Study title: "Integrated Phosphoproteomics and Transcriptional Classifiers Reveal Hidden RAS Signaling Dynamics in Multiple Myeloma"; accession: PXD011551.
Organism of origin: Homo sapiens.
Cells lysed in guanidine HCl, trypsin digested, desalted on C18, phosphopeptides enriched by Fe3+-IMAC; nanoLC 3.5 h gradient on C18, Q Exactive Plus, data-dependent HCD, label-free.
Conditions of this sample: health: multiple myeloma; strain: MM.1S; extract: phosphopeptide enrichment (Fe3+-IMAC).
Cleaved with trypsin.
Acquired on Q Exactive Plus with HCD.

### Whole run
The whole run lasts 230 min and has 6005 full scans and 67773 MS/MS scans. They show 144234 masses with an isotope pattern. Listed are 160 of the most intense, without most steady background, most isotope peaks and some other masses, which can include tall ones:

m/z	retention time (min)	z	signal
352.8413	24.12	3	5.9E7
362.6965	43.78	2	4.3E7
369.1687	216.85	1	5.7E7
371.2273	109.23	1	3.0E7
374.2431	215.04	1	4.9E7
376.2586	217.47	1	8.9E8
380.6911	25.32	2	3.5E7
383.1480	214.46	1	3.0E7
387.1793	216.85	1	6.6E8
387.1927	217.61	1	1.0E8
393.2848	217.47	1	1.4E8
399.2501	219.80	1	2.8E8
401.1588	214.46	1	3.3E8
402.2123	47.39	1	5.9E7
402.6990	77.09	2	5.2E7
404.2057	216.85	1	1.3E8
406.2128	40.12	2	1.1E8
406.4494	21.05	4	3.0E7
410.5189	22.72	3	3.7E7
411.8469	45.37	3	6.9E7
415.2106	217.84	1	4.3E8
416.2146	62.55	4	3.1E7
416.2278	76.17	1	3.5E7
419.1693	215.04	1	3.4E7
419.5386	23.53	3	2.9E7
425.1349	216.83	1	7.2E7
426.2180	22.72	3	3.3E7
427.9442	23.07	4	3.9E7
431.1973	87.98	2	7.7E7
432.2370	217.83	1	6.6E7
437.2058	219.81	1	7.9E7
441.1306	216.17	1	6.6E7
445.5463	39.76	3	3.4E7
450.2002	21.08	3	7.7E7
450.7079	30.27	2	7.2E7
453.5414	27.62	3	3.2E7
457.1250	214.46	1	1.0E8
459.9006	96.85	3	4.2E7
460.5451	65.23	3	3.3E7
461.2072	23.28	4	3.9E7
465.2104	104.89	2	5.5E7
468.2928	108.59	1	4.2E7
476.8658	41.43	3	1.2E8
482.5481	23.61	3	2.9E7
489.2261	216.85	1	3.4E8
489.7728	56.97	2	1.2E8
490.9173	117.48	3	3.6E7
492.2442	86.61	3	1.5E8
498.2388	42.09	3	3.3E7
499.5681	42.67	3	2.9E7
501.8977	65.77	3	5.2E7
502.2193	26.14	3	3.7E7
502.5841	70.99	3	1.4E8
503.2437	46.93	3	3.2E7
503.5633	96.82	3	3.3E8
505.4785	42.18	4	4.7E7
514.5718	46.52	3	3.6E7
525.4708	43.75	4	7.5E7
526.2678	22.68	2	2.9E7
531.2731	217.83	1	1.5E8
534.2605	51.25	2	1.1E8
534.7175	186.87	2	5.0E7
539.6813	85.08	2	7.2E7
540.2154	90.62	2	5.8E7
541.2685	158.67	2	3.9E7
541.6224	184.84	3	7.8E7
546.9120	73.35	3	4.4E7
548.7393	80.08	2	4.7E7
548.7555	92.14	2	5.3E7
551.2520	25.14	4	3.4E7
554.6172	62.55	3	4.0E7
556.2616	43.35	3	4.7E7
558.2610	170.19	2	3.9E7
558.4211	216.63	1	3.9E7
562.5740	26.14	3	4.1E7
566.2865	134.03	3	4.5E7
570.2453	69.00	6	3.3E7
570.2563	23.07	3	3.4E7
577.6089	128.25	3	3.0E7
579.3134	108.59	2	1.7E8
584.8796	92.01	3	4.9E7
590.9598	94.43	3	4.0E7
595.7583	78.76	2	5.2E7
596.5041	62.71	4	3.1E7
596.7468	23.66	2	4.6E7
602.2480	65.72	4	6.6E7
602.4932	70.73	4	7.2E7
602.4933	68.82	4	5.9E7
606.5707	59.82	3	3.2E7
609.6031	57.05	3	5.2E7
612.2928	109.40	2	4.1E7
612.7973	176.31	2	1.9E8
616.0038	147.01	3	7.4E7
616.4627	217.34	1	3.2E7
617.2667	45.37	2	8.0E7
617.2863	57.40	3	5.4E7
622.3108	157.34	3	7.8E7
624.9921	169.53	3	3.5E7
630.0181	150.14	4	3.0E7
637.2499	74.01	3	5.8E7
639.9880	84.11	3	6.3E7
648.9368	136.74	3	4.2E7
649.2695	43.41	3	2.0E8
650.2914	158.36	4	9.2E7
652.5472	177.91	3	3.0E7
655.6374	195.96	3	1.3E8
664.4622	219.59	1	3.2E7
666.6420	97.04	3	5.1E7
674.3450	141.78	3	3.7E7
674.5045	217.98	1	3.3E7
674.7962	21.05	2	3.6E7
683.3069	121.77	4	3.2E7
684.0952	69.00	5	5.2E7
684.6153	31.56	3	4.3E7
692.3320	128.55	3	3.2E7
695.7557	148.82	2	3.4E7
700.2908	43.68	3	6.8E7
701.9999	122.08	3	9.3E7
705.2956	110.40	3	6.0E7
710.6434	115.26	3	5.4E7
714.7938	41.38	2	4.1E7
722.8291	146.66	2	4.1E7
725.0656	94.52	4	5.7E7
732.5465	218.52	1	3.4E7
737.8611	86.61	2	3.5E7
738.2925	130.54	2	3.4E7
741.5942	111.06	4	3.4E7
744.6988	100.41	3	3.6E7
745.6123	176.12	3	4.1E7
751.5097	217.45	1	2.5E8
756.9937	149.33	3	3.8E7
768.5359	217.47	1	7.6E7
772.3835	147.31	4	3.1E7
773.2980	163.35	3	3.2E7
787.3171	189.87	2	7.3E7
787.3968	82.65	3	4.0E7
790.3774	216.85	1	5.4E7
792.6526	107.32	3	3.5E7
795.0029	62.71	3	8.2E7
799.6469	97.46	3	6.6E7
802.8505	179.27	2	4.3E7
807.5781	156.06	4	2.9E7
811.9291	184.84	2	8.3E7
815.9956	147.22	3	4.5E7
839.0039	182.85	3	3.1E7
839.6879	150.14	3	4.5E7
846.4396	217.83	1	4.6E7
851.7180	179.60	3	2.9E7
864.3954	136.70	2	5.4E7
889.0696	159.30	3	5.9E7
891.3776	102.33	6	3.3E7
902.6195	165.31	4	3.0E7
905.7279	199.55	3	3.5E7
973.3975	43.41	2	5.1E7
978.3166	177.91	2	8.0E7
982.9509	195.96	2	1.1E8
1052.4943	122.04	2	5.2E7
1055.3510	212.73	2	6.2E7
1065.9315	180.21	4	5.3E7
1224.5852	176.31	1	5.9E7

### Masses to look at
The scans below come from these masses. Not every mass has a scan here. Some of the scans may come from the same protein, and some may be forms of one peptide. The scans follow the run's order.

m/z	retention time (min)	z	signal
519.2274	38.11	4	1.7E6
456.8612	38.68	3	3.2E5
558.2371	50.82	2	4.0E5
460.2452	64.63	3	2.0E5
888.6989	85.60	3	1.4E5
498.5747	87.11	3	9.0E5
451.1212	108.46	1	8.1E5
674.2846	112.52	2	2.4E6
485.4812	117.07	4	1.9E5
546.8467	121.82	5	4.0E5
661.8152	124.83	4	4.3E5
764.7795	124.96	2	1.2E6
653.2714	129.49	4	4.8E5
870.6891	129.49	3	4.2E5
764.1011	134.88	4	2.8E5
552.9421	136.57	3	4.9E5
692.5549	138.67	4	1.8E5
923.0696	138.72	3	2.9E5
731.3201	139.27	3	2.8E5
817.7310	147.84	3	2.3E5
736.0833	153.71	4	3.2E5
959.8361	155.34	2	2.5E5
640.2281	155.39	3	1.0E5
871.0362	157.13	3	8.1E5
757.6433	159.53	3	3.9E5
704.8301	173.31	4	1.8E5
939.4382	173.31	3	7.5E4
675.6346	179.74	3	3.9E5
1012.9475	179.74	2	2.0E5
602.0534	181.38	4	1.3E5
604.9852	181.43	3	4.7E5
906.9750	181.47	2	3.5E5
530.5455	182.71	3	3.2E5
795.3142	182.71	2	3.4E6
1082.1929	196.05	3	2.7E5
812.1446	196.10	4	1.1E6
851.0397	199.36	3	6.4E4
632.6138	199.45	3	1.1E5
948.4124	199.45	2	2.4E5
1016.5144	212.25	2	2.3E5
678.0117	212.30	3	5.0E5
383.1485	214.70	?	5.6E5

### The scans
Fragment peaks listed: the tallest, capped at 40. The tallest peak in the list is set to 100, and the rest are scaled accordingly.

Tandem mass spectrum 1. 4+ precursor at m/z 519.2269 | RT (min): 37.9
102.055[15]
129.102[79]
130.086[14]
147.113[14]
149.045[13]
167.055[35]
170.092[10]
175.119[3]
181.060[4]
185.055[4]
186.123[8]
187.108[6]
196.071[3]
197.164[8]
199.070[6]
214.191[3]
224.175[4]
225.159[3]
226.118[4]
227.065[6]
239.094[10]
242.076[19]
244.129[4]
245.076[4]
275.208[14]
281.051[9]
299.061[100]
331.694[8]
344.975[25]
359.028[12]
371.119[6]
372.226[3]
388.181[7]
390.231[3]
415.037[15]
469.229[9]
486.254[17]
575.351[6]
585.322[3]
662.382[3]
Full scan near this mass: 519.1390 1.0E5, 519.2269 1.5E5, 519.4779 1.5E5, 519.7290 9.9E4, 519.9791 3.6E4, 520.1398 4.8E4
Best hit: unknown

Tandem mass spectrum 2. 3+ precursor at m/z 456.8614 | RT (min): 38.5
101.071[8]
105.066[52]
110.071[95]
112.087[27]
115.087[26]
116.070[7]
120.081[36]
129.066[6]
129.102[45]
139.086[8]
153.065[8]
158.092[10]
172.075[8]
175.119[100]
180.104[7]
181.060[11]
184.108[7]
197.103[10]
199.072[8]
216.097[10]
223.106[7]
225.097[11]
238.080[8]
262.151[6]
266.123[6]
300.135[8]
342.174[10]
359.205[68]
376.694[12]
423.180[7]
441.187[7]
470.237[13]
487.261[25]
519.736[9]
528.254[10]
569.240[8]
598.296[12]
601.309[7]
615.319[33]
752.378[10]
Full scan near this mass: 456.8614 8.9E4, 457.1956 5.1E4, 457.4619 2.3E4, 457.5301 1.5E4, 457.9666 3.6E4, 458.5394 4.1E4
Best hit: SQS(ph)FSHQQPSR, probability 0.85 or SQSFS(ph)HQQPSR, probability 0.10
Localization is not certain.
Peak annotations (best match): y1 (175.119), y2 (262.151), y3 (359.205), y3 2+ (180.104), y4 (487.261), y5 (615.319), y6 (752.378), y6 2+ (376.694), b2 (216.097), y1-NH3 (158.092), y3-NH3 (342.174), y4-NH3 (470.237), y5-NH3 (598.296), y9-H3PO4 2+ (528.254), b2-NH3 (199.072), int(SH-CO) (197.103), int(SH) (225.097), int(HQ) (266.123), imm(Q) (101.071), imm(H) (110.071), imm(R-NH3) (112.087), imm(F) (120.081)

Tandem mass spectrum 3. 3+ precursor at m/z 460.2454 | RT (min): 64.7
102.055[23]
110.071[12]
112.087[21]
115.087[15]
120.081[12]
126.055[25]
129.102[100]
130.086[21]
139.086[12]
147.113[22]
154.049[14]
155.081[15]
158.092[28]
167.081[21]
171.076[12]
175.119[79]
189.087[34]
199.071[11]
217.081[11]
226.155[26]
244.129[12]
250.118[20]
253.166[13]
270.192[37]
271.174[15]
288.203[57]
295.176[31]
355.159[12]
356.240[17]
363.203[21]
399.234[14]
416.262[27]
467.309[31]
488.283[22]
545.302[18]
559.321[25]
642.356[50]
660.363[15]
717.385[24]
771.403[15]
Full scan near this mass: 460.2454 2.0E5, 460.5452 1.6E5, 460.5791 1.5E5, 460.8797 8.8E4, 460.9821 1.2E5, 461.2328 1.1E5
Best hit: RLS(ph)KPGTAAELR, probability 0.98
Peak annotations: y1 (175.119), y2 (288.203), y4 (488.283), y5 (559.321), y6 (660.363), y7 (717.385), b2 (270.192), y1-NH3 (158.092), y2-NH3 (271.174), y3-H2O (399.234), y6-H2O (642.356), b2-NH3 (253.166), b4-H3PO4 (467.309), int(PG) (155.081), int(KP) (226.155), int(TAA) (244.129), imm(E) (102.055), imm(R-NH3) (112.087)

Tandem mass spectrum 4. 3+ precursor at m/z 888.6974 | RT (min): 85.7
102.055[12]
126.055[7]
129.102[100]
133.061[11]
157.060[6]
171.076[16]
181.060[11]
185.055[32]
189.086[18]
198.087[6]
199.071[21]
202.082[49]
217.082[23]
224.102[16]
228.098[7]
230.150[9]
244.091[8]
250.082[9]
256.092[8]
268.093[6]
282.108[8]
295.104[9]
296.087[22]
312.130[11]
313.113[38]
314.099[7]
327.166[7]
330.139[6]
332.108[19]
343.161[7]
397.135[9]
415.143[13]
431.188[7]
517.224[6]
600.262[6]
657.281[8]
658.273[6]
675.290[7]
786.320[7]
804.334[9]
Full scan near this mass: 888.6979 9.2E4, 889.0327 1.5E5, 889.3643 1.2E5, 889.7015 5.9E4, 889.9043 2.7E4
Best hit: ESDTKNEVNGTSEDIKSEGDTQS(ph)N, probability 0.75 or anything else, probability 0.25
Peak annotations: y1 (133.061), b2 (217.082), b3 (332.108), b6 (675.290), b7 (804.334), y2-H3PO4 (202.082), y3-H3PO4 (330.139), y4-H3PO4 (431.188), b2-H2O (199.071), b3-H2O (314.099), b4-H2O (415.143), b6-H2O (657.281), b6-NH3 (658.273), b7-H2O (786.320), a1 (102.055), a2 (189.086), int(NEV) (343.161)

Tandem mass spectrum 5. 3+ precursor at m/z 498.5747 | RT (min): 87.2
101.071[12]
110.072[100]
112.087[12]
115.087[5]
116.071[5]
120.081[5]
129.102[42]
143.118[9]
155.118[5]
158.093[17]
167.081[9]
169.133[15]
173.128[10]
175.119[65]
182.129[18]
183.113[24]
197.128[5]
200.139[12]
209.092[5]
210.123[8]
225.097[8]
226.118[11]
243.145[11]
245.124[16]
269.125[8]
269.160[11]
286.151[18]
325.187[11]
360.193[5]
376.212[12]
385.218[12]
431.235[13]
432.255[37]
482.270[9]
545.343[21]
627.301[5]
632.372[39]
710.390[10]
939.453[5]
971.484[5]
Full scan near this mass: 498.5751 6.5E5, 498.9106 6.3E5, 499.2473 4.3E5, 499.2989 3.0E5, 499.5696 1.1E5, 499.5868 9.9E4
Best hit: KNS(ph)LSDHSLGISR, probability 0.80 or KNSLS(ph)DHSLGISR, probability 0.15
Localization is not certain.
Peak annotations (best match): y1 (175.119), y4 (432.255), y5 (545.343), y6 (632.372), y7 2+ (385.218), y9 (971.484), b2 (243.145), y1-NH3 (158.093), y2-NH3 (245.124), y7-H2O 2+ (376.212), b2-NH3 (226.118), b6-H3PO4 (627.301), int(HS) (225.097), imm(H) (110.072), imm(R-NH3) (112.087)

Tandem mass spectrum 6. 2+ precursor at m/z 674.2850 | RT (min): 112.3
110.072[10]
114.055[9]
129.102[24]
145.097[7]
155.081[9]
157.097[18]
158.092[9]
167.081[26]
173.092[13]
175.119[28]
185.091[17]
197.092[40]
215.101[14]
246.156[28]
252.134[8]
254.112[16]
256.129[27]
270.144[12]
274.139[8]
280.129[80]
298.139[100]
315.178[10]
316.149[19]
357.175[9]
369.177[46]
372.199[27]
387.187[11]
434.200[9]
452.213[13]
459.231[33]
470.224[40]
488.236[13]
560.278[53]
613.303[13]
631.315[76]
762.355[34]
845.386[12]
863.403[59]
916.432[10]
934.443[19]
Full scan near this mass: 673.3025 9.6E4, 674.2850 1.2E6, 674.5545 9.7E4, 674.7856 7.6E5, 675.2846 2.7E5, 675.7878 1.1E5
Best hit: (ac)-ATTATMATSGS(ph)AR, probability 0.90 or (ac)-ATTATMATS(ph)GSAR, probability 0.05
Localization is not certain.
Peak annotations (best match): y1 (175.119), y2 (246.156), b1 (114.055), b2 (215.101), b3 (316.149), b4 (387.187), b5 (488.236), y1-NH3 (158.092), y3-H3PO4 (315.178), y4-H3PO4 (372.199), y5-H3PO4 (459.231), y6-H3PO4 (560.278), y7-H3PO4 (631.315), y8-H3PO4 (762.355), y9-H3PO4 (863.403), y10-H3PO4 (934.443), b2-H2O (197.092), b3-H2O (298.139), b4-H2O (369.177), b5-H2O (470.224), int(TA-CO) (145.097), int(TA-H2O) (155.081), int(TA) (173.092), int(TTA-H2O) (256.129), int(TTA) (274.139)

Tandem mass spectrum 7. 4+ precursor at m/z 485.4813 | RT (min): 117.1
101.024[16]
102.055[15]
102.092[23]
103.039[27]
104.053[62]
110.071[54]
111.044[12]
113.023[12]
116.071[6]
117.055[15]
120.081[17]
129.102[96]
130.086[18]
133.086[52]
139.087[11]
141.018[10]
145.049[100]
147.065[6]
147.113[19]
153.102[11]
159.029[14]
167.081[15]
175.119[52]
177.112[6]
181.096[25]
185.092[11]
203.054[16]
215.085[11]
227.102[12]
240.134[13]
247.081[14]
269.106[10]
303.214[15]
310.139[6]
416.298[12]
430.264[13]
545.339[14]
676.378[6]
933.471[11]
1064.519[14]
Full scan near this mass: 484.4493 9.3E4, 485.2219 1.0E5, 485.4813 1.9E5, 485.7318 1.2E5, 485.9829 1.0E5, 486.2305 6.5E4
Best hit: MT(ph)PSKIHMQEMELKR, probability 0.85 or MTPS(ph)KIHMQEMELKR, probability 0.15
Localization is not certain.
Peak annotations (best match): y1 (175.119), y2 (303.214), y3 (416.298), y4 (545.339), y5 (676.378), y7 (933.471), y8 (1064.519), b2-H3PO4 (215.085), imm(E) (102.055), imm(M) (104.053), imm(H) (110.071)

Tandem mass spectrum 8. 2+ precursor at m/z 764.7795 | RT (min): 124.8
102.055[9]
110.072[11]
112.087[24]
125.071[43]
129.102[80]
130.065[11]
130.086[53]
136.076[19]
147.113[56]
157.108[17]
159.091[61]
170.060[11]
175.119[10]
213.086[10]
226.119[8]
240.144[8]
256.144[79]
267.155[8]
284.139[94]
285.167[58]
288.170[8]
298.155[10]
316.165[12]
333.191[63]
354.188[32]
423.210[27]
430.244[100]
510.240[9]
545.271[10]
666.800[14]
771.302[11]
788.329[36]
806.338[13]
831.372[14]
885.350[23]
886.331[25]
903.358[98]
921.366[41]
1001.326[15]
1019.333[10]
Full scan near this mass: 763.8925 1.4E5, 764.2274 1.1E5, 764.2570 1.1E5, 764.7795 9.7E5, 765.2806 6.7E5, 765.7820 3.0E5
Best hit: RQS(ph)S(ph)SYDDPWK, probability 0.30 or RQS(ph)SSY(ph)DDPWK, probability 0.25 or RQS(ph)SS(ph)YDDPWK, probability 0.25 or RQSS(ph)SY(ph)DDPWK, probability 0.05 or anything else, probability 0.15
Localization is not certain.
Peak annotations (best match): y1 (147.113), y2 (333.191), y3 (430.244), y4 (545.271), b2 (285.167), y1-H2O (129.102), y1-NH3 (130.086), y2-NH3 (316.165), y6-NH3 (806.338), b2-H2O (267.155), b3-H3PO4 (354.188), b8-H3PO4 (1001.326), int(DP) (213.086), int(PW-CO) (256.144), int(PW) (284.139), imm(R-NH3) (112.087), imm(Y) (136.076), imm(W) (159.091)

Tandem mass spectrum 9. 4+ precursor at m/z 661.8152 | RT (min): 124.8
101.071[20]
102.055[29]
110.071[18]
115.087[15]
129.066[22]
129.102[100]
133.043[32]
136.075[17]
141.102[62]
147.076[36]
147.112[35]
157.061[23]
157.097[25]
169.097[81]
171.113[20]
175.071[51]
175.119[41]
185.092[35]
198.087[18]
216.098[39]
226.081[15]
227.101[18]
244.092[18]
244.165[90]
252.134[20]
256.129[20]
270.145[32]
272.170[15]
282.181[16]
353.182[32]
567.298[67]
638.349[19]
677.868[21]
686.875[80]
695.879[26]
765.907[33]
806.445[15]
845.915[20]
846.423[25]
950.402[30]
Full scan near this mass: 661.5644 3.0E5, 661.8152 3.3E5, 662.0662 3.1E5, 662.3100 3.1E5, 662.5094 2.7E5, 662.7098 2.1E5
Best hit: SSSQPSPAIC(cam)SAPAT(ph)LTPRSPHASR as its M+1 isotope, probability 0.35 or SSSQPSPAIC(cam)SAPATLT(ph)PRSPHASR as its M+1 isotope, probability 0.25 or SSSQPSPAIC(cam)SAPATLTPRS(ph)PHASR as its M+1 isotope, probability 0.20 or SSSQPSPAIC(cam)S(ph)APATLTPRSPHASR as its M+1 isotope, probability 0.05
Localization is not certain.
Peak annotations (best match): y1 (175.119), y5 (567.298), b2 (175.071), y12-H3PO4 2+ (638.349), y13-H3PO4 2+ (686.875), y15-H3PO4 2+ (765.907), y16-H3PO4 2+ (845.915), b2-H2O (157.061), b3-H2O (244.092), a2 (147.076), int(SPA) (256.129), int(PAI) (282.181), int(PSPA) (353.182), imm(Q) (101.071), imm(H) (110.071), imm(C(cam)) (133.043), y16-H3PO4 2+ M+1 (846.423)

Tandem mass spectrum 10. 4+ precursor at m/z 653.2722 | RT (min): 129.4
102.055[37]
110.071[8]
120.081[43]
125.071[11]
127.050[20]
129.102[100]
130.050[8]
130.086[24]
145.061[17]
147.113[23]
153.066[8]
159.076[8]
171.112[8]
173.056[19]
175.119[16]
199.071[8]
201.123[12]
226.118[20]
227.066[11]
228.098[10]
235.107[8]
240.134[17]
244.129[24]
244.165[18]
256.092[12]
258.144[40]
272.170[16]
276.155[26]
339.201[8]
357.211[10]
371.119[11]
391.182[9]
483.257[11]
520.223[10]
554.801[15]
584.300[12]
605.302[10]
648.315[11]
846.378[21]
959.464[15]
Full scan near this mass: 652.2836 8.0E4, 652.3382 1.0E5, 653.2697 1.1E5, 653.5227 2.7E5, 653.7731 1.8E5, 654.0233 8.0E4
Best hit: KDLGSTEDGDGTDDFLT(ph)DKEDEK, probability 0.75 or KDLGSTEDGDGT(ph)DDFLTDKEDEK, probability 0.05 or KDLGS(ph)TEDGDGTDDFLTDKEDEK, probability 0.05 or anything else, probability 0.15
Localization is not certain.
Peak annotations (best match): y1 (147.113), y2 (276.155), y3 (391.182), y4 (520.223), y5 (648.315), b2 (244.129), b3 (357.211), b8 (846.378), y1-H2O (129.102), y1-NH3 (130.086), y2-H2O (258.144), y8-H3PO4 (959.464), b2-H2O (226.118), b3-H2O (339.201), b5-H2O (483.257), b6-H2O (584.300), int(GS-H2O) (127.050), int(GS) (145.061), int(GT) (159.076), int(LG) (171.112), int(DG) (173.056), imm(E) (102.055), imm(F) (120.081)

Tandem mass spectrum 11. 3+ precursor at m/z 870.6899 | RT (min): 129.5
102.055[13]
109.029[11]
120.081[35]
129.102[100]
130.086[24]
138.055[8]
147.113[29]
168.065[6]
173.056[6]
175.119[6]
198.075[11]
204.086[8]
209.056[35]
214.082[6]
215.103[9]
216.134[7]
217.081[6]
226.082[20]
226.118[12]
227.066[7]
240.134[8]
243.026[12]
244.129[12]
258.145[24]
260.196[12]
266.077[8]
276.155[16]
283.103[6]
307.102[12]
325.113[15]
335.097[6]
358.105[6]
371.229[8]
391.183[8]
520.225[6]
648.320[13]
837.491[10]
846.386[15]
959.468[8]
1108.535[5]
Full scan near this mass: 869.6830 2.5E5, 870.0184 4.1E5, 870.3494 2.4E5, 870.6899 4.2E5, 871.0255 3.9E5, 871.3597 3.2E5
Best hit: KDLGSTEDGDGTDDFLT(ph)DKEDEK, probability 0.75 or KDLGSTEDGDGT(ph)DDFLTDKEDEK, probability 0.10 or anything else, probability 0.15
Localization is not certain.
Peak annotations (best match): y1 (147.113), y2 (276.155), y3 (391.183), y4 (520.225), y5 (648.320), b2 (244.129), b8 (846.386), y1-H2O (129.102), y1-NH3 (130.086), y2-H2O (258.145), y8-H3PO4 (959.468), b2-H2O (226.118), a2 (216.134), imm(E) (102.055), imm(F) (120.081)

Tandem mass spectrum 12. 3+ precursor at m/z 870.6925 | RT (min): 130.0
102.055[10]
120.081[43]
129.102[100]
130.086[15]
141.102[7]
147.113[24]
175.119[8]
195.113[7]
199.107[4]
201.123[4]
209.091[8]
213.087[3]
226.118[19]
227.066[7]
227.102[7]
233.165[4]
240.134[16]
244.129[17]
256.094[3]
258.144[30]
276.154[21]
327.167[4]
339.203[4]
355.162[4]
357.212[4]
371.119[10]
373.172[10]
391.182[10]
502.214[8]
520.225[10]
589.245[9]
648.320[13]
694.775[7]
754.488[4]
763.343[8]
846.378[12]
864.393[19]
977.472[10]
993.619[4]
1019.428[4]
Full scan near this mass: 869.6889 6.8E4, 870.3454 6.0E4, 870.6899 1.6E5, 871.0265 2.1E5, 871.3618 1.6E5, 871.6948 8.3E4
Best hit: KDLGSTEDGDGT(ph)DDFLTDKEDEK, probability 0.70 or KDLGS(ph)TEDGDGTDDFLTDKEDEK, probability 0.20 or KDLGST(ph)EDGDGTDDFLTDKEDEK, probability 0.10
Localization is not certain.
Peak annotations (best match): y1 (147.113), y2 (276.154), y3 (391.182), y4 (520.225), y5 (648.320), y6 (763.343), y7 (864.393), y8 (977.472), b2 (244.129), b3 (357.212), b8 (846.378), y1-H2O (129.102), y1-NH3 (130.086), y2-H2O (258.144), y3-H2O (373.172), y4-H2O (502.214), b2-H2O (226.118), b2-NH3 (227.102), b3-H2O (339.203), b4-NH3 2+ (199.107), b14-H3PO4 2+ (694.775), imm(E) (102.055), imm(F) (120.081)

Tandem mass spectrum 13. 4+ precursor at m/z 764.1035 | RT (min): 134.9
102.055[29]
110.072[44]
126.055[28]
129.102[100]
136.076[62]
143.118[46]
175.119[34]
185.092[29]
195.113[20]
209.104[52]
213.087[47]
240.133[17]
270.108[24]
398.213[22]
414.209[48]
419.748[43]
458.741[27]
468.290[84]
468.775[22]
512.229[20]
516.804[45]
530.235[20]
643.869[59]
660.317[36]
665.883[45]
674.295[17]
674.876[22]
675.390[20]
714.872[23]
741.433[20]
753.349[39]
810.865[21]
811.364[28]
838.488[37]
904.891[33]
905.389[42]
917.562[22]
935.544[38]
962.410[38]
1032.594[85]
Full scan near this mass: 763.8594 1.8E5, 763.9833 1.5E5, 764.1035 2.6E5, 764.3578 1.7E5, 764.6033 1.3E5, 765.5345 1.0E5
Best hit: HAASYS(ph)SDSENQGSYSGVIPPPPGRGQVK as its M+1 isotope, probability 0.15 or HAASYSS(ph)DSENQGSYSGVIPPPPGRGQVK as its M+1 isotope, probability 0.15 or HAASYSSDS(ph)ENQGSYSGVIPPPPGRGQVK as its M+1 isotope, probability 0.15 or HAASYSSDSENQGSY(ph)SGVIPPPPGRGQVK as its M+1 isotope, probability 0.10 or anything else, probability 0.45
Localization is not certain.
Peak annotations (best match): y7 (741.433), y8 (838.488), y8 2+ (419.748), y9 (935.544), y10 (1032.594), y10 2+ (516.804), b2 (209.104), b5 (530.235), y1-H2O (129.102), b5-H2O (512.229), imm(E) (102.055), imm(H) (110.072), imm(Y) (136.076)

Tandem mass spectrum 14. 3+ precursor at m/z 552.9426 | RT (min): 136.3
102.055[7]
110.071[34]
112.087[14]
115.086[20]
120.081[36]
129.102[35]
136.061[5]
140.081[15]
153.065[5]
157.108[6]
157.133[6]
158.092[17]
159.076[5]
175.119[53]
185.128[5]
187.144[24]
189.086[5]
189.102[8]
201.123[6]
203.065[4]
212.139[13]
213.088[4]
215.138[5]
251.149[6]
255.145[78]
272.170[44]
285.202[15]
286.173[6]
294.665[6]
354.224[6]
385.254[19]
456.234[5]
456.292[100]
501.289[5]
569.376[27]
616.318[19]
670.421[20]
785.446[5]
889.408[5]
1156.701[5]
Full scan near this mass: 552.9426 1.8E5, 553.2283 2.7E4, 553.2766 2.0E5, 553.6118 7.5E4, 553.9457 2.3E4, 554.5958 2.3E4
Best hit: RKS(ph)FDASDTLALPR, probability 0.99
Peak annotations: y1 (175.119), y2 (272.170), y3 (385.254), y4 (456.292), y5 (569.376), y6 (670.421), y7 (785.446), b2 (285.202), y1-H2O (157.108), y1-NH3 (158.092), y2-NH3 (255.145), b3-H3PO4 (354.224), b4-H3PO4 (501.289), b4-H3PO4 2+ (251.149), b5-H3PO4 (616.318), b8-H3PO4 (889.408), int(LA-CO) (157.133), int(AS) (159.076), int(LA) (185.128), int(TL-CO) (187.144), int(SD) (203.065), int(TL) (215.138), int(TLA) (286.173), imm(R-NH3) (112.087), imm(F) (120.081)

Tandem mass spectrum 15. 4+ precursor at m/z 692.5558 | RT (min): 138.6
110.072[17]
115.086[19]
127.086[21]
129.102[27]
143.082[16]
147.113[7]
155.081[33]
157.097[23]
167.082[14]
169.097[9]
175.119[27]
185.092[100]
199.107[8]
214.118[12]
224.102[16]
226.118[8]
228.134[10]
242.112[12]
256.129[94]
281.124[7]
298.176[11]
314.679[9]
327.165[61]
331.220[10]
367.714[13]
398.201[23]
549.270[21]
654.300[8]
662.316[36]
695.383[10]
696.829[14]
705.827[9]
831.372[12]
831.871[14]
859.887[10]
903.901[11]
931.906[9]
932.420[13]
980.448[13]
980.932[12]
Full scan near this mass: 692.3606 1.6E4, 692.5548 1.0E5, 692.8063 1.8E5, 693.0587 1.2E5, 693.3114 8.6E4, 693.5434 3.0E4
Best hit: (ac)-AAAAAAGPSPGSGPGDS(ph)PEGPEGEAPERR, probability 0.99
Peak annotations: y1 (175.119), y2 (331.220), y5 2+ (314.679), y10 2+ (549.270), y12 2+ (662.316), b2 (185.092), b3 (256.129), b4 (327.165), b5 (398.201), y13-H3PO4 2+ (696.829), y16-H3PO4 2+ (831.372), y17-H3PO4 2+ (859.887), y19-H3PO4 2+ (931.906), y20-H3PO4 2+ (980.448), b2-H2O (167.082), a2 (157.097), a3 (228.134), int(AA-CO) (115.086), int(GP-CO) (127.086), int(AA) (143.082), int(GP) (155.081), int(AP) (169.097), int(AAA) (214.118), int(GPS-H2O) (224.102), int(AGP) (226.118), int(GPS) (242.112), y16-H3PO4 2+ M+1 (831.871)

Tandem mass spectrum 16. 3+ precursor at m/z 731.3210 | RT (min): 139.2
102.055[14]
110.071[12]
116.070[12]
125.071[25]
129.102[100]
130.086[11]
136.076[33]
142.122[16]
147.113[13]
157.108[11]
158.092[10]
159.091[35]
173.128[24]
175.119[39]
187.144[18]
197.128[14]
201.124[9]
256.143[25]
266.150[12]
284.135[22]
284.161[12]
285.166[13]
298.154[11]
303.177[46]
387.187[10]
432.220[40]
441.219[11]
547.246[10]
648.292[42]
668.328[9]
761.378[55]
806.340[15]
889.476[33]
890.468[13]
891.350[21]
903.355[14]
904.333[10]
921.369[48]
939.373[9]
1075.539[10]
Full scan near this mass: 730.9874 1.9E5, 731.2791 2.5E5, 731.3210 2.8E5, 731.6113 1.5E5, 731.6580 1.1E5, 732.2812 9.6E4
Best hit: RQS(ph)SSYDDPWKITDEQR as its M+1 isotope, probability 0.40 or RQSS(ph)SYDDPWKITDEQR as its M+1 isotope, probability 0.35 or RQSSS(ph)YDDPWKITDEQR as its M+1 isotope, probability 0.20
Localization is not certain.
Peak annotations (best match): y1 (175.119), y2 (303.177), y3 (432.220), y4 (547.246), y5 (648.292), y6 (761.378), y7 (889.476), y8 (1075.539), b2 (285.166), y1-H2O (157.108), y1-NH3 (158.092), b4-H3PO4 (441.219), b7-H3PO4 (806.340), b8-H3PO4 (921.369), imm(E) (102.055), imm(Y) (136.076), imm(W) (159.091)

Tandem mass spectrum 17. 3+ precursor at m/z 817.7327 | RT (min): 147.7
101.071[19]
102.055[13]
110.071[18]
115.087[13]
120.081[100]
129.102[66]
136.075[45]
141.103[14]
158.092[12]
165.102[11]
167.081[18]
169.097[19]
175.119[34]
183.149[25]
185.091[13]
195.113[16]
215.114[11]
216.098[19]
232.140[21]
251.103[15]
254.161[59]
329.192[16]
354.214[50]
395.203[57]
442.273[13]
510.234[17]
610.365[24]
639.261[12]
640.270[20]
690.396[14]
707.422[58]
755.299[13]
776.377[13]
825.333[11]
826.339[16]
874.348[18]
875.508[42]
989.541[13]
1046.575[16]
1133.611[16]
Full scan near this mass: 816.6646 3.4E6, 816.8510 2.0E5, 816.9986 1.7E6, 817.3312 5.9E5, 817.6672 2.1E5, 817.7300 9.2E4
Best hit: RPSQGAAGS(ph)PSLESGGGPAPPALGPR, probability 0.55 or RPS(ph)QGAAGSPSLESGGGPAPPALGPR, probability 0.30 or RPSQGAAGSPS(ph)LESGGGPAPPALGPR, probability 0.05
Localization is not certain.
Peak annotations (best match): y1 (175.119), y3 (329.192), y3 2+ (165.102), y4 (442.273), y6 (610.365), y7 (707.422), y7 2+ (354.214), y9 (875.508), y11 (989.541), y12 (1046.575), y13 (1133.611), b2 (254.161), y1-NH3 (158.092), y7-NH3 (690.396), b9-H2O (874.348), imm(Q) (101.071), imm(E) (102.055)

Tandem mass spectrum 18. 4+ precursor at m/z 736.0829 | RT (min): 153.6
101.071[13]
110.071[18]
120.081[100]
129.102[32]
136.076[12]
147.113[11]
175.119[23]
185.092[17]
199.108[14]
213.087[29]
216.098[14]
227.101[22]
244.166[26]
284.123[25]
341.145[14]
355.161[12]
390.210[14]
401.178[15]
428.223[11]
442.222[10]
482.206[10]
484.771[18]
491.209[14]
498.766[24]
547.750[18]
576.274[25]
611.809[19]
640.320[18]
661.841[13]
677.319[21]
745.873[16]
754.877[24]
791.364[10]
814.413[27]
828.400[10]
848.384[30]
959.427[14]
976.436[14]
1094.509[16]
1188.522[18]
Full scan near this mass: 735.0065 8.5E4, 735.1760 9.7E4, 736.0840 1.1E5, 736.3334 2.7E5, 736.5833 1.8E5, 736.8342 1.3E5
Best hit: REDS(ph)RGSLIPEGATGFPDQGNTGENTR, probability 0.60 or REDSRGS(ph)LIPEGATGFPDQGNTGENTR, probability 0.40
Localization is not certain.
Peak annotations (best match): y1 (175.119), y3 (390.210), y5 (576.274), y6 (677.319), y7 (791.364), y8 (848.384), y9 (976.436), y11 (1188.522), b3 (401.178), b8 2+ (491.209), b9 (1094.509), b9 2+ (547.750), y9-NH3 (959.427), b8-H3PO4 2+ (442.222), b8-H2O 2+ (482.206), b9-H3PO4 2+ (498.766), b11-H3PO4 2+ (611.809), b12-H3PO4 2+ (640.320), b15-H3PO4 2+ (754.877), b16-H3PO4 2+ (828.400), int(PD-CO) (185.092), int(PE-CO) (199.108), int(PD) (213.087), int(NT) (216.098), int(PE) (227.101), int(PEG) (284.123), int(PDQ) (341.145), int(PEGA) (355.161), imm(Q) (101.071), imm(F) (120.081)

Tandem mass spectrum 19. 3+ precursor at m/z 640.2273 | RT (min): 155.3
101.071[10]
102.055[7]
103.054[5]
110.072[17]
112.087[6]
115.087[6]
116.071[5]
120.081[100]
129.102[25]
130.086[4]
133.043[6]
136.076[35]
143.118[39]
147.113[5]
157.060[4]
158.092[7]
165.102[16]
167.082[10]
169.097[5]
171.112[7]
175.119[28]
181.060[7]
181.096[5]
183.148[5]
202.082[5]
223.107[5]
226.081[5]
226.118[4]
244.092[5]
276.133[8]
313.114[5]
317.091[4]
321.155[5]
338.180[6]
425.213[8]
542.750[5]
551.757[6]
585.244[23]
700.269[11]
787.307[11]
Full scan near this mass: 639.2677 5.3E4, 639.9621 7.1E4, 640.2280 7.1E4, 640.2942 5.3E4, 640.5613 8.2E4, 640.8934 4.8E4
Best hit: GLFQDEDS(ph)C(cam)SDC(cam)SYR, probability 0.90 or GLFQDEDSC(cam)S(ph)DC(cam)SYR, probability 0.10
Localization is not certain.
Peak annotations (best match): y1 (175.119), y2 (338.180), y3 (425.213), y4 (585.244), y5 (700.269), y6 (787.307), b2 (171.112), y1-NH3 (158.092), y2-NH3 (321.155), a2 (143.118), int(QD) (244.092), int(FQ) (276.133), imm(Q) (101.071), imm(E) (102.055), imm(R-NH3) (112.087), imm(F) (120.081), imm(C(cam)) (133.043), imm(Y) (136.076)

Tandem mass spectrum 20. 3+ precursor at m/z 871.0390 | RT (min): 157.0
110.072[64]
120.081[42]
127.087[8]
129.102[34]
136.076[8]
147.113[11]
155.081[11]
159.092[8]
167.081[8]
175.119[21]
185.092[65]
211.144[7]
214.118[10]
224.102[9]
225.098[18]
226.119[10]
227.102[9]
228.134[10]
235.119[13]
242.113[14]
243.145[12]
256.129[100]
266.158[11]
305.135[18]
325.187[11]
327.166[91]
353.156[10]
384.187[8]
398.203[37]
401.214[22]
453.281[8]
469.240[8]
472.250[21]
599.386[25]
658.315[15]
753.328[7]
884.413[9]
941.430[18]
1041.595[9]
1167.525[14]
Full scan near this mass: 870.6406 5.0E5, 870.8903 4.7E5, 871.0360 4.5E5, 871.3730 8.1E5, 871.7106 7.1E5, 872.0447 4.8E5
Compared with scan 15, the neutral mass is about 156.10 Da lighter. The peaks in common include that scan's b2, b3, b4, b5 and y1.
Best hit: (ac)-AAAAAAGPSPGSGPGDS(ph)PEGPEGEAPER, probability 0.80 or (ac)-AAAAAAGPS(ph)PGSGPGDSPEGPEGEAPER, probability 0.05 or anything else, probability 0.15
Localization is not certain.
Peak annotations (best match): y1 (175.119), y3 (401.214), y4 (472.250), y6 (658.315), y8 (884.413), y9 (941.430), y11 (1167.525), b2 (185.092), b3 (256.129), b4 (327.166), b5 (398.203), b6 (469.240), y3-NH3 (384.187), y15-H3PO4 2+ (753.328), b2-H2O (167.081), a3 (228.134), int(GP-CO) (127.087), int(GP) (155.081), int(AAA) (214.118), int(GPS-H2O) (224.102), int(AGP) (226.119), int(PE) (227.102), int(GPS) (242.113)

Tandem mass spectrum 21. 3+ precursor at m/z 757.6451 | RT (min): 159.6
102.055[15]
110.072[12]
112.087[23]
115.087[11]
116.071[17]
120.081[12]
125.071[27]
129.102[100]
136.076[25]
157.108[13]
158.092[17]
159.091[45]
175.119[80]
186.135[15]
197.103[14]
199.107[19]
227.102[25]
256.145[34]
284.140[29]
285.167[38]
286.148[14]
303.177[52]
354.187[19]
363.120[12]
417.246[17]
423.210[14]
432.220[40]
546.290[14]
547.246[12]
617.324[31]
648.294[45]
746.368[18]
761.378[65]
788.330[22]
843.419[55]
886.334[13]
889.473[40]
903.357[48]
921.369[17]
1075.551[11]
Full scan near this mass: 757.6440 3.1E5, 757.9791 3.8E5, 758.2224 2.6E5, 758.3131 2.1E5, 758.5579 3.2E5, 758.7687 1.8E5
Best hit: RQS(ph)S(ph)SYDDPWKITDEQR, probability 0.30 or RQS(ph)SSY(ph)DDPWKITDEQR, probability 0.25 or RQS(ph)SS(ph)YDDPWKITDEQR, probability 0.25 or RQSS(ph)SY(ph)DDPWKITDEQR, probability 0.05 or anything else, probability 0.15
Localization is not certain.
Peak annotations (best match): y1 (175.119), y2 (303.177), y3 (432.220), y4 (547.246), y5 (648.294), y6 (761.378), y7 (889.473), y8 (1075.551), b2 (285.167), y1-H2O (157.108), y1-NH3 (158.092), y2-NH3 (286.148), b3-H3PO4 (354.187), int(PW-CO) (256.145), int(PW) (284.140), imm(E) (102.055), imm(R-NH3) (112.087), imm(Y) (136.076), imm(W) (159.091)

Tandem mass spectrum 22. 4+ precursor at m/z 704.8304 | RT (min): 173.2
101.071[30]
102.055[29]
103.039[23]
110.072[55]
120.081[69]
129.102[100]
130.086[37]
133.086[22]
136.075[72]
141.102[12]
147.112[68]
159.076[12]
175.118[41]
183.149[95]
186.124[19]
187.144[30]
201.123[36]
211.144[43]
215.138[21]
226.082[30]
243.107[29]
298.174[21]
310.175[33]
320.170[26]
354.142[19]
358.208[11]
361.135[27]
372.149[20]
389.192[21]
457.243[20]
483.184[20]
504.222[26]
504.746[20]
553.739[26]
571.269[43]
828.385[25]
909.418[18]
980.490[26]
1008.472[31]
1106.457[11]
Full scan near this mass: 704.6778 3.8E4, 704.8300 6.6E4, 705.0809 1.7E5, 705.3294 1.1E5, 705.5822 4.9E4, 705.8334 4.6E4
Best hit: RYS(ph)DKYNVPISSADIAQNQEFYK, probability 0.90
Peak annotations: y1 (147.112), y2 (310.175), y3 (457.243), y6 (828.385), b2 (320.170), b8 (1106.457), b8 2+ (553.739), y1-H2O (129.102), y1-NH3 (130.086), b3-H3PO4 (389.192), b4-H3PO4 (504.222), b7-H3PO4 (909.418), b8-H3PO4 2+ (504.746), int(PIS) (298.174), int(NQE-H2O) (354.142), int(SSAD) (361.135), int(NQE) (372.149), int(PISSAD) (571.269), imm(Q) (101.071), imm(E) (102.055), imm(F) (120.081), imm(Y) (136.075)

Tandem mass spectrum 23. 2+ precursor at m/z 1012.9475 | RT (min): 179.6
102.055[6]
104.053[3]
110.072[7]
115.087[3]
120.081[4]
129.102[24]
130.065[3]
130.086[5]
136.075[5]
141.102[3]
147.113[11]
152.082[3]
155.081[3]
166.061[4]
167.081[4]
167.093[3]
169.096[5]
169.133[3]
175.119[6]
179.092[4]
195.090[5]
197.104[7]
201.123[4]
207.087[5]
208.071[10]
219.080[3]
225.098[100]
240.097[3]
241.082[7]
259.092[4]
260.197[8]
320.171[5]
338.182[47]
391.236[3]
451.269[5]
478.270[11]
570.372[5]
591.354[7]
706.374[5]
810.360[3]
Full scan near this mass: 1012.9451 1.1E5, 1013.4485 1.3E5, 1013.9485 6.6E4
Best hit: SHILEDDENS(ph)VDISMLK, probability 0.99
Peak annotations: y1 (147.113), y2 (260.197), y3 (391.236), y4 (478.270), y5 (591.354), y6 (706.374), b2 (225.098), b3 (338.182), b4 (451.269), b7 (810.360), y1-H2O (129.102), y1-NH3 (130.086), b2-H2O (207.087), b3-H2O (320.171), a2 (197.104), int(IS) (201.123), int(SM) (219.080), imm(E) (102.055), imm(M) (104.053), imm(H) (110.072)

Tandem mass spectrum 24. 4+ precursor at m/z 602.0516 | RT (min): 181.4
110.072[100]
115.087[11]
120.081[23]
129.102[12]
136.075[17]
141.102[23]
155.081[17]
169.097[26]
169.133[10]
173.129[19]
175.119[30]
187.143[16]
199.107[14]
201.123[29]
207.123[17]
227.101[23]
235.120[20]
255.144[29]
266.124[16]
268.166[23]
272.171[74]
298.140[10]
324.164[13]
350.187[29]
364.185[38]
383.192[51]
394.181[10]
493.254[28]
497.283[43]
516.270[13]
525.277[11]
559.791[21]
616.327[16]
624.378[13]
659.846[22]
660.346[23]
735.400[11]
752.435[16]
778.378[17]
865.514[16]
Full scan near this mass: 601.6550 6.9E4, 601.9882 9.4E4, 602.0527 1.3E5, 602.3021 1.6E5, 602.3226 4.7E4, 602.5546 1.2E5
Best hit: APVPEPGLDLSLSPRPDS(ph)PQPR, probability 0.55 or APVPEPGLDLSLS(ph)PRPDSPQPR, probability 0.35
Localization is not certain.
Peak annotations (best match): y1 (175.119), y2 (272.171), y4 (497.283), b2 (169.097), b3 (268.166), y2-NH3 (255.144), y7-H3PO4 (778.378), y9-H3PO4 2+ (516.270), y10-H3PO4 2+ (559.791), y11-H3PO4 2+ (616.327), y12-H3PO4 2+ (659.846), a2 (141.102), int(PGLD) (383.192), y12-H3PO4 2+ M+1 (660.346)

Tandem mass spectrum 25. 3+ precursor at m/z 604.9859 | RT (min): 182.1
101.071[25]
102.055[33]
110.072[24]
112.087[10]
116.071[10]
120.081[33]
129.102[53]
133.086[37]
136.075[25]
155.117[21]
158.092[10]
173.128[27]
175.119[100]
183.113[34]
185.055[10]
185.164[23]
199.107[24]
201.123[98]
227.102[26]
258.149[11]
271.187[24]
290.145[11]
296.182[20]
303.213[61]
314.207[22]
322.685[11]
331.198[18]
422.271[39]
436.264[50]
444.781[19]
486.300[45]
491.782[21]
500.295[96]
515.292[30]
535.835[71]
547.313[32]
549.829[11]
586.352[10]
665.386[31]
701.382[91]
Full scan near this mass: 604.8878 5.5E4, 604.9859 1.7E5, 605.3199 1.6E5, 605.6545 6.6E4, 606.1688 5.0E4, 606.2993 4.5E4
Best hit: RRPPGPPLQVTSDLS(ph)L, probability 0.90
Peak annotations: b6 2+ (331.198), b8 2+ (436.264), b9 2+ (500.295), b10 2+ (549.829), b13 2+ (701.382), y2-H3PO4 (201.123), y3-H3PO4 (314.207), b2-NH3 (296.182), b5-NH3 (547.313), b6-NH3 2+ (322.685), b9-NH3 2+ (491.782), imm(Q) (101.071), imm(R-NH3) (112.087)

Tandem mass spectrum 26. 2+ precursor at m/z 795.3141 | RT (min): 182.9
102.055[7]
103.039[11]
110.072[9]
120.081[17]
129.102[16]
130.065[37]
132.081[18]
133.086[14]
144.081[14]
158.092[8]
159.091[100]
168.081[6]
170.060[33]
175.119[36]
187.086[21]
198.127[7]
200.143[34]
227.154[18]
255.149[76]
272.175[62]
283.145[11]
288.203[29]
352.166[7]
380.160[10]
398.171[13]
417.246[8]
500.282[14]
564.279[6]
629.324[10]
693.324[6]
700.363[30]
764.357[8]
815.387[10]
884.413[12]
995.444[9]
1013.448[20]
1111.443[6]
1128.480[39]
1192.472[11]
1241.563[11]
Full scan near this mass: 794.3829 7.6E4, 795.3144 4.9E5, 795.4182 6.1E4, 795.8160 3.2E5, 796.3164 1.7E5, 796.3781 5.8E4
Best hit: WLDES(ph)DAEM(ox)ELR, probability 0.99
Peak annotations: y1 (175.119), y2 (288.203), y3 (417.246), y4 (564.279), y5 (693.324), y6 (764.357), y1-NH3 (158.092), y4-CH4SO (500.282), y5-CH4SO (629.324), y6-CH4SO (700.363), y7-CH4SO (815.387), y10-H3PO4 (1192.472), a2 (272.175), imm(E) (102.055), imm(W) (159.091)

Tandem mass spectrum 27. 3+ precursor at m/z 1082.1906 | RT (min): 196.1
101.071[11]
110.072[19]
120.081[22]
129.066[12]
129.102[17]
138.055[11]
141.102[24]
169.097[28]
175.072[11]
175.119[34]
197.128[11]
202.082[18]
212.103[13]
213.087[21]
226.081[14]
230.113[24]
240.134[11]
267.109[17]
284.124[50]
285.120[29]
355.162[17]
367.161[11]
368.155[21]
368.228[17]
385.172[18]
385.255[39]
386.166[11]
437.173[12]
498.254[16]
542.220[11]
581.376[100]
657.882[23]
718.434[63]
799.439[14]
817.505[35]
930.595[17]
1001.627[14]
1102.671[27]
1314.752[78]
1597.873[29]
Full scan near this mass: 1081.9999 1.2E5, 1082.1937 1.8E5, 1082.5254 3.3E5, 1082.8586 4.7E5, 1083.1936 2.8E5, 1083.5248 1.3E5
Best hit: SSSS(ph)QTLTQFDSNIAPADPDTAIVHPVPIR, probability 0.25 or SSS(ph)SQTLTQFDSNIAPADPDTAIVHPVPIR, probability 0.20 or SSSSQT(ph)LTQFDSNIAPADPDTAIVHPVPIR, probability 0.15 or SSSSQTLTQFDS(ph)NIAPADPDTAIVHPVPIR, probability 0.10 or anything else, probability 0.30
Localization is not certain.
Peak annotations (best match): y1 (175.119), y3 (385.255), y5 (581.376), y6 (718.434), y7 (817.505), y8 (930.595), y9 (1001.627), y10 (1102.671), y12 (1314.752), y12 2+ (657.882), y15 (1597.873), y15 2+ (799.439), b2 (175.072), y3-NH3 (368.228), int(AP-CO) (141.102), int(AP) (169.097), int(PV) (197.128), int(SN) (202.082), int(QT-H2O) (212.103), int(DP) (213.087), int(QT) (230.113), int(APA) (240.134), int(PAD) (284.124), int(APAD) (355.162), int(PDTA) (385.172), int(PDTAI) (498.254), imm(Q) (101.071), imm(H) (110.072), imm(F) (120.081)

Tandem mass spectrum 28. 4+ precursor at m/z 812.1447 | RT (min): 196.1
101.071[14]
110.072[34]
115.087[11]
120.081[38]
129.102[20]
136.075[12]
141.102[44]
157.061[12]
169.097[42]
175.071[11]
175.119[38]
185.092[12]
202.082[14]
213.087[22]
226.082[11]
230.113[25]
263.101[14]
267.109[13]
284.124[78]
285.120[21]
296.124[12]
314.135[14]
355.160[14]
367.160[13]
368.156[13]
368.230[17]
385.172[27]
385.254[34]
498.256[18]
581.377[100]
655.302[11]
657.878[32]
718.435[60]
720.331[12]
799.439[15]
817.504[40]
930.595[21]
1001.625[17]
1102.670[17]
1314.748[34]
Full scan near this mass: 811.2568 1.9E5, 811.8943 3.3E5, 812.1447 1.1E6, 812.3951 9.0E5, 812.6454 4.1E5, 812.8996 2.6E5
Best hit: SSSS(ph)QTLTQFDSNIAPADPDTAIVHPVPIR as its M+1 isotope, probability 0.25 or SSS(ph)SQTLTQFDSNIAPADPDTAIVHPVPIR as its M+1 isotope, probability 0.20 or SSSSQT(ph)LTQFDSNIAPADPDTAIVHPVPIR as its M+1 isotope, probability 0.15 or SSSSQTLTQFDS(ph)NIAPADPDTAIVHPVPIR as its M+1 isotope, probability 0.15 or anything else, probability 0.25
Localization is not certain.
Peak annotations (best match): y1 (175.119), y3 (385.254), y5 (581.377), y6 (718.435), y7 (817.504), y8 (930.595), y9 (1001.625), y10 (1102.670), y10 3+ (368.230), y12 (1314.748), y12 2+ (657.878), y15 2+ (799.439), b2 (175.071), b2-H2O (157.061), int(AP-CO) (141.102), int(AP) (169.097), int(DP-CO) (185.092), int(SN) (202.082), int(DP) (213.087), int(QT) (230.113), int(FD) (263.101), int(PAD) (284.124), int(PDT-H2O) (296.124), int(PDT) (314.135), int(APAD) (355.160), int(PDTA) (385.172), int(PDTAI) (498.256), imm(Q) (101.071), imm(H) (110.072), imm(F) (120.081)

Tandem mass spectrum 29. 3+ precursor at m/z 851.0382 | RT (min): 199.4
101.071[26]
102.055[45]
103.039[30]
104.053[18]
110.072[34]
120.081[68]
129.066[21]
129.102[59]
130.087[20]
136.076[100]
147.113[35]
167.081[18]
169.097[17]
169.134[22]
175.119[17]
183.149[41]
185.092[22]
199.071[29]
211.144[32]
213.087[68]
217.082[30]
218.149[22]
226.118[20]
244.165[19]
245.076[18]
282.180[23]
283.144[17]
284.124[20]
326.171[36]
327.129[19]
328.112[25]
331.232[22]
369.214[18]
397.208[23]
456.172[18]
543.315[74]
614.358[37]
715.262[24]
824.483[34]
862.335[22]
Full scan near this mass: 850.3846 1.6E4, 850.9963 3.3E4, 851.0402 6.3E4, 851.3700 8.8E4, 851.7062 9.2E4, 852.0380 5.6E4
Best hit: AGSEEC(cam)VFYTDETAS(ph)PLAPDLAK, probability 0.60 or AGS(ph)EEC(cam)VFYTDETASPLAPDLAK, probability 0.20 or AGSEEC(cam)VFYTDET(ph)ASPLAPDLAK, probability 0.10
Localization is not certain.
Peak annotations (best match): y1 (147.113), y2 (218.149), y3 (331.232), y5 (543.315), y6 (614.358), y8 (824.483), b2 (129.066), y1-H2O (129.102), y1-NH3 (130.087), b4-H2O (327.129), b5-H2O (456.172), b7-H2O (715.262), b8-H2O (862.335), a2 (101.071), int(AP) (169.097), int(PL-CO) (183.149), int(PD-CO) (185.092), int(SE-H2O) (199.071), int(PL) (211.144), int(PD) (213.087), int(SE) (217.082), int(DE) (245.076), int(PLA) (282.180), int(APD) (284.124), int(PDL) (326.171), int(LAPD) (397.208), imm(E) (102.055), imm(F) (120.081), imm(Y) (136.076)

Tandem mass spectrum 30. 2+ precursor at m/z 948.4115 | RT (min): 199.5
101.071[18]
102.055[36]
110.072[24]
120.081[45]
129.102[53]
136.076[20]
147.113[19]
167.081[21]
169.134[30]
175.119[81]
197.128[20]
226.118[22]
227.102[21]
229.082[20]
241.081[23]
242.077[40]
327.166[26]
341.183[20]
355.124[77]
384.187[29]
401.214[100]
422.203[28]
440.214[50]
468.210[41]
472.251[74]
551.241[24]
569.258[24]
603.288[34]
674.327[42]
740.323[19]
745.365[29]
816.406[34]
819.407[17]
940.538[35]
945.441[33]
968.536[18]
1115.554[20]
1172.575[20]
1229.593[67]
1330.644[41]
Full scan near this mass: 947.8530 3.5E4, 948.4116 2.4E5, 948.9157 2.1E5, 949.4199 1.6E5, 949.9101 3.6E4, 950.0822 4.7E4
Best hit: (ac)-ADGS(ph)LTGGGLEAAAMAPER, probability 0.99
Peak annotations: y1 (175.119), y3 (401.214), y4 (472.251), y5 (603.288), y6 (674.327), y7 (745.365), y8 (816.406), y9 (945.441), y11 (1115.554), y12 (1172.575), y13 (1229.593), y14 (1330.644), b2 (229.082), y3-NH3 (384.187), b4-H3PO4 (355.124), b5-H3PO4 (468.210), b6-H3PO4 (569.258), b9-H3PO4 (740.323), int(PE) (227.102), imm(E) (102.055)

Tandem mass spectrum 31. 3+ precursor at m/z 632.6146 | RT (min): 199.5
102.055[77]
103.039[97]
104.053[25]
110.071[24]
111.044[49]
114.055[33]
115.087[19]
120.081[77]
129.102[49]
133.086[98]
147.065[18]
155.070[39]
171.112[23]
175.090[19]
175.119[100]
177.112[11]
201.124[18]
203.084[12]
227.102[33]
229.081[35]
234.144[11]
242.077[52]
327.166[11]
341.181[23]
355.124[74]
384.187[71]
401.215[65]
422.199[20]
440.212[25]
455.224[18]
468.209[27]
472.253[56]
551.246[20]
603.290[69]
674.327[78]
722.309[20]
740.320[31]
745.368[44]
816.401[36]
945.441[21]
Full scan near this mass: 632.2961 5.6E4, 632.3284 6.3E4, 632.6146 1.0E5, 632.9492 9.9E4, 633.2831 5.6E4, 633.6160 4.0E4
The same neutral mass as scan 30, in a different charge state and at about the same time. Recurring here: scan 30's y1, y3, y4, y5, y6, y7, y8 and y9.
Best hit: (ac)-ADGS(ph)LTGGGLEAAAMAPER, probability 0.95 or (ac)-ADGSLT(ph)GGGLEAAAMAPER, probability 0.05
Localization is not certain.
Peak annotations (best match): y1 (175.119), y3 (401.215), y4 (472.253), y5 (603.290), y6 (674.327), y7 (745.368), y8 (816.401), y9 (945.441), b1 (114.055), b2 (229.081), y3-NH3 (384.187), y4-NH3 (455.224), b4-H3PO4 (355.124), b5-H3PO4 (468.209), b9-H3PO4 (740.320), int(GL) (171.112), int(AM-CO) (175.090), int(AM) (203.084), int(PE) (227.102), imm(E) (102.055), imm(M) (104.053)

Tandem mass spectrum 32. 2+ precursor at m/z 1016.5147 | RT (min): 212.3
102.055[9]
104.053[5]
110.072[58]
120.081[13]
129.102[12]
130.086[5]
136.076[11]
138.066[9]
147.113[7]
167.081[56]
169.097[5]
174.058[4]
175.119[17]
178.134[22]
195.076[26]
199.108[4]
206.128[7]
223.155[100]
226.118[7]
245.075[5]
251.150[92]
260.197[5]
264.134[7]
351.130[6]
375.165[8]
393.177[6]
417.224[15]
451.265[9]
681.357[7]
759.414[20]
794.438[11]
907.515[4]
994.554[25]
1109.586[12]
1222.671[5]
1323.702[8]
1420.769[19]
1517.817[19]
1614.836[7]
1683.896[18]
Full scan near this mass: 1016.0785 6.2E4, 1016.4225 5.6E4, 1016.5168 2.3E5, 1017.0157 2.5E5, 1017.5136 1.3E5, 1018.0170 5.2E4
Best hit: HLPS(ph)PPTLDSIITEYLR, probability 0.99
Peak annotations: y1 (175.119), y3 (451.265), y5 (681.357), y6 (794.438), y7 (907.515), y8 (994.554), y9 (1109.586), y10 (1222.671), y11 (1323.702), y12 (1420.769), y13 (1517.817), y13 2+ (759.414), b2 (251.150), y15-H3PO4 (1683.896), b4-H3PO4 (417.224), a2 (223.155), int(PT) (199.108), imm(E) (102.055), imm(H) (110.072), imm(Y) (136.076)

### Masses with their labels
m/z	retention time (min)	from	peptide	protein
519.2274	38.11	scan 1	unassigned	-
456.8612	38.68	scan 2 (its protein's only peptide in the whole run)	SQS(ph)FSHQQPSR (site uncertain)	TRAPPC14 (rests on one peptide)
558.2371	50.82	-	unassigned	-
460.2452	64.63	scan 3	RLS(ph)KPGTAAELR	DOCK11
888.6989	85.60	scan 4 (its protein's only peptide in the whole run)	ESDTKNEVNGTSEDIKSEGDTQS(ph)N (uncertain)	LUC7L3, if the peptide is right (rests on one peptide)
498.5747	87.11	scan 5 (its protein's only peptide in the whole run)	KNS(ph)LSDHSLGISR (site uncertain)	ID2 (rests on one peptide)
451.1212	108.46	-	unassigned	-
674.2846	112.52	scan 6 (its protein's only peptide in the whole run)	(ac)-ATTATMATSGS(ph)AR (site uncertain)	EIF4A3 (rests on one peptide)
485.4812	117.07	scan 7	MT(ph)PSKIHMQEMELKR (site uncertain)	REPS1
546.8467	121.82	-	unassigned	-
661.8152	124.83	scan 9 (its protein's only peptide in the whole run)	SSSQPSPAIC(cam)SAPAT(ph)LTPRSPHASR as its M+1 isotope (site uncertain)	ACD (rests on one peptide)
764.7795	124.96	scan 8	RQS(ph)S(ph)SYDDPWK (site uncertain)	REPS1
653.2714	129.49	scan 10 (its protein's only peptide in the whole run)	KDLGSTEDGDGTDDFLT(ph)DKEDEK (site uncertain)	SURF2 (rests on one peptide)
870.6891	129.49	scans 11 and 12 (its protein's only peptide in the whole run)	KDLGSTEDGDGTDDFLT(ph)DKEDEK (site uncertain)	SURF2 (rests on one peptide)
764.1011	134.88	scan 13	HAASYS(ph)SDSENQGSYSGVIPPPPGRGQVK as its M+1 isotope (only a guess)	REPS1, if the peptide is right
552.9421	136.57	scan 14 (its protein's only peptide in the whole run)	RKS(ph)FDASDTLALPR	MIIP (rests on one peptide)
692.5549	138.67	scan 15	(ac)-AAAAAAGPSPGSGPGDS(ph)PEGPEGEAPERR	VPS51
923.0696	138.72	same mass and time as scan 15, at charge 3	(ac)-AAAAAAGPSPGSGPGDS(ph)PEGPEGEAPERR	VPS51
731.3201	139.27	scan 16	RQS(ph)SSYDDPWKITDEQR as its M+1 isotope (site uncertain)	REPS1
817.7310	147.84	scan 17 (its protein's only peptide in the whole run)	RPSQGAAGS(ph)PSLESGGGPAPPALGPR (site uncertain)	CSF2RB (rests on one peptide)
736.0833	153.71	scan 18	REDS(ph)RGSLIPEGATGFPDQGNTGENTR (site uncertain)	DOCK11
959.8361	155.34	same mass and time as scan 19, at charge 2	GLFQDEDS(ph)C(cam)SDC(cam)SYR (site uncertain)	SHCBP1
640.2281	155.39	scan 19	GLFQDEDS(ph)C(cam)SDC(cam)SYR (site uncertain)	SHCBP1
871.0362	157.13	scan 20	(ac)-AAAAAAGPSPGSGPGDS(ph)PEGPEGEAPER (site uncertain)	VPS51
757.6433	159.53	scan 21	RQS(ph)S(ph)SYDDPWKITDEQR (site uncertain)	REPS1
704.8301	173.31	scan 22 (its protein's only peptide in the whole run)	RYS(ph)DKYNVPISSADIAQNQEFYK	FOXP1 (rests on one peptide)
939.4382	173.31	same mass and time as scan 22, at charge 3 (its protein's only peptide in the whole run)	RYS(ph)DKYNVPISSADIAQNQEFYK	FOXP1 (rests on one peptide)
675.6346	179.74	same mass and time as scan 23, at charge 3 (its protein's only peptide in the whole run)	SHILEDDENS(ph)VDISMLK	WDHD1 (rests on one peptide)
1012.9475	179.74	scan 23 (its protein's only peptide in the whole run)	SHILEDDENS(ph)VDISMLK	WDHD1 (rests on one peptide)
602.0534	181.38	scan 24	APVPEPGLDLSLSPRPDS(ph)PQPR (site uncertain)	PPP1R35
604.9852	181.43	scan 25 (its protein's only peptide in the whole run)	RRPPGPPLQVTSDLS(ph)L	FMNL1 (rests on one peptide)
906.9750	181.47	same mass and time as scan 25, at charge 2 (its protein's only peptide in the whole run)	RRPPGPPLQVTSDLS(ph)L	FMNL1 (rests on one peptide)
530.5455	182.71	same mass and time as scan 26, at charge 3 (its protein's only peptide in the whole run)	WLDES(ph)DAEM(ox)ELR	HACD3 (rests on one peptide)
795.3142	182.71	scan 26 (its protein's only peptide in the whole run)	WLDES(ph)DAEM(ox)ELR	HACD3 (rests on one peptide)
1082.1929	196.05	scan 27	SSSS(ph)QTLTQFDSNIAPADPDTAIVHPVPIR (only a guess)	REPS1, if the peptide is right
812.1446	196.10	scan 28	SSSS(ph)QTLTQFDSNIAPADPDTAIVHPVPIR as its M+1 isotope (only a guess)	REPS1, if the peptide is right
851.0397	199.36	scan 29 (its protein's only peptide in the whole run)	AGSEEC(cam)VFYTDETAS(ph)PLAPDLAK (site uncertain)	MTSS2 (rests on one peptide)
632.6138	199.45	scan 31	(ac)-ADGS(ph)LTGGGLEAAAMAPER (site uncertain)	SHCBP1
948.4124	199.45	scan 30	(ac)-ADGS(ph)LTGGGLEAAAMAPER	SHCBP1
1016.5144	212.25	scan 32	HLPS(ph)PPTLDSIITEYLR	DCAF1
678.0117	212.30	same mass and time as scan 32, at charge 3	HLPS(ph)PPTLDSIITEYLR	DCAF1
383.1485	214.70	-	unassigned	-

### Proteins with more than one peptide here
- Scans 3 and 18: 2 peptides of Dedicator of cytokinesis protein 11 (DOCK11, Q5JSL3). These scans cover residues 10-21 and 1234-1260 of its 2073 residues.
- Scans 7, 8, 16 and 21: 3 peptides of RalBP1-associated Eps domain-containing protein 1 (REPS1, Q96D71). These scans cover residues 270-286 and 458-472 of its 796 residues. Scans 13, 27 and 28 may belong here too.
- Scans 15 and 20: 2 peptides of Vacuolar protein sorting-associated protein 51 homolog (VPS51, Q9UID3). These scans cover residues 2-30 of its 782 residues.
- Scans 19, 30 and 31: 2 peptides of SHC SH2 domain-binding protein 1 (SHCBP1, Q8NEM2). These scans cover residues 2-20 and 35-49 of its 672 residues.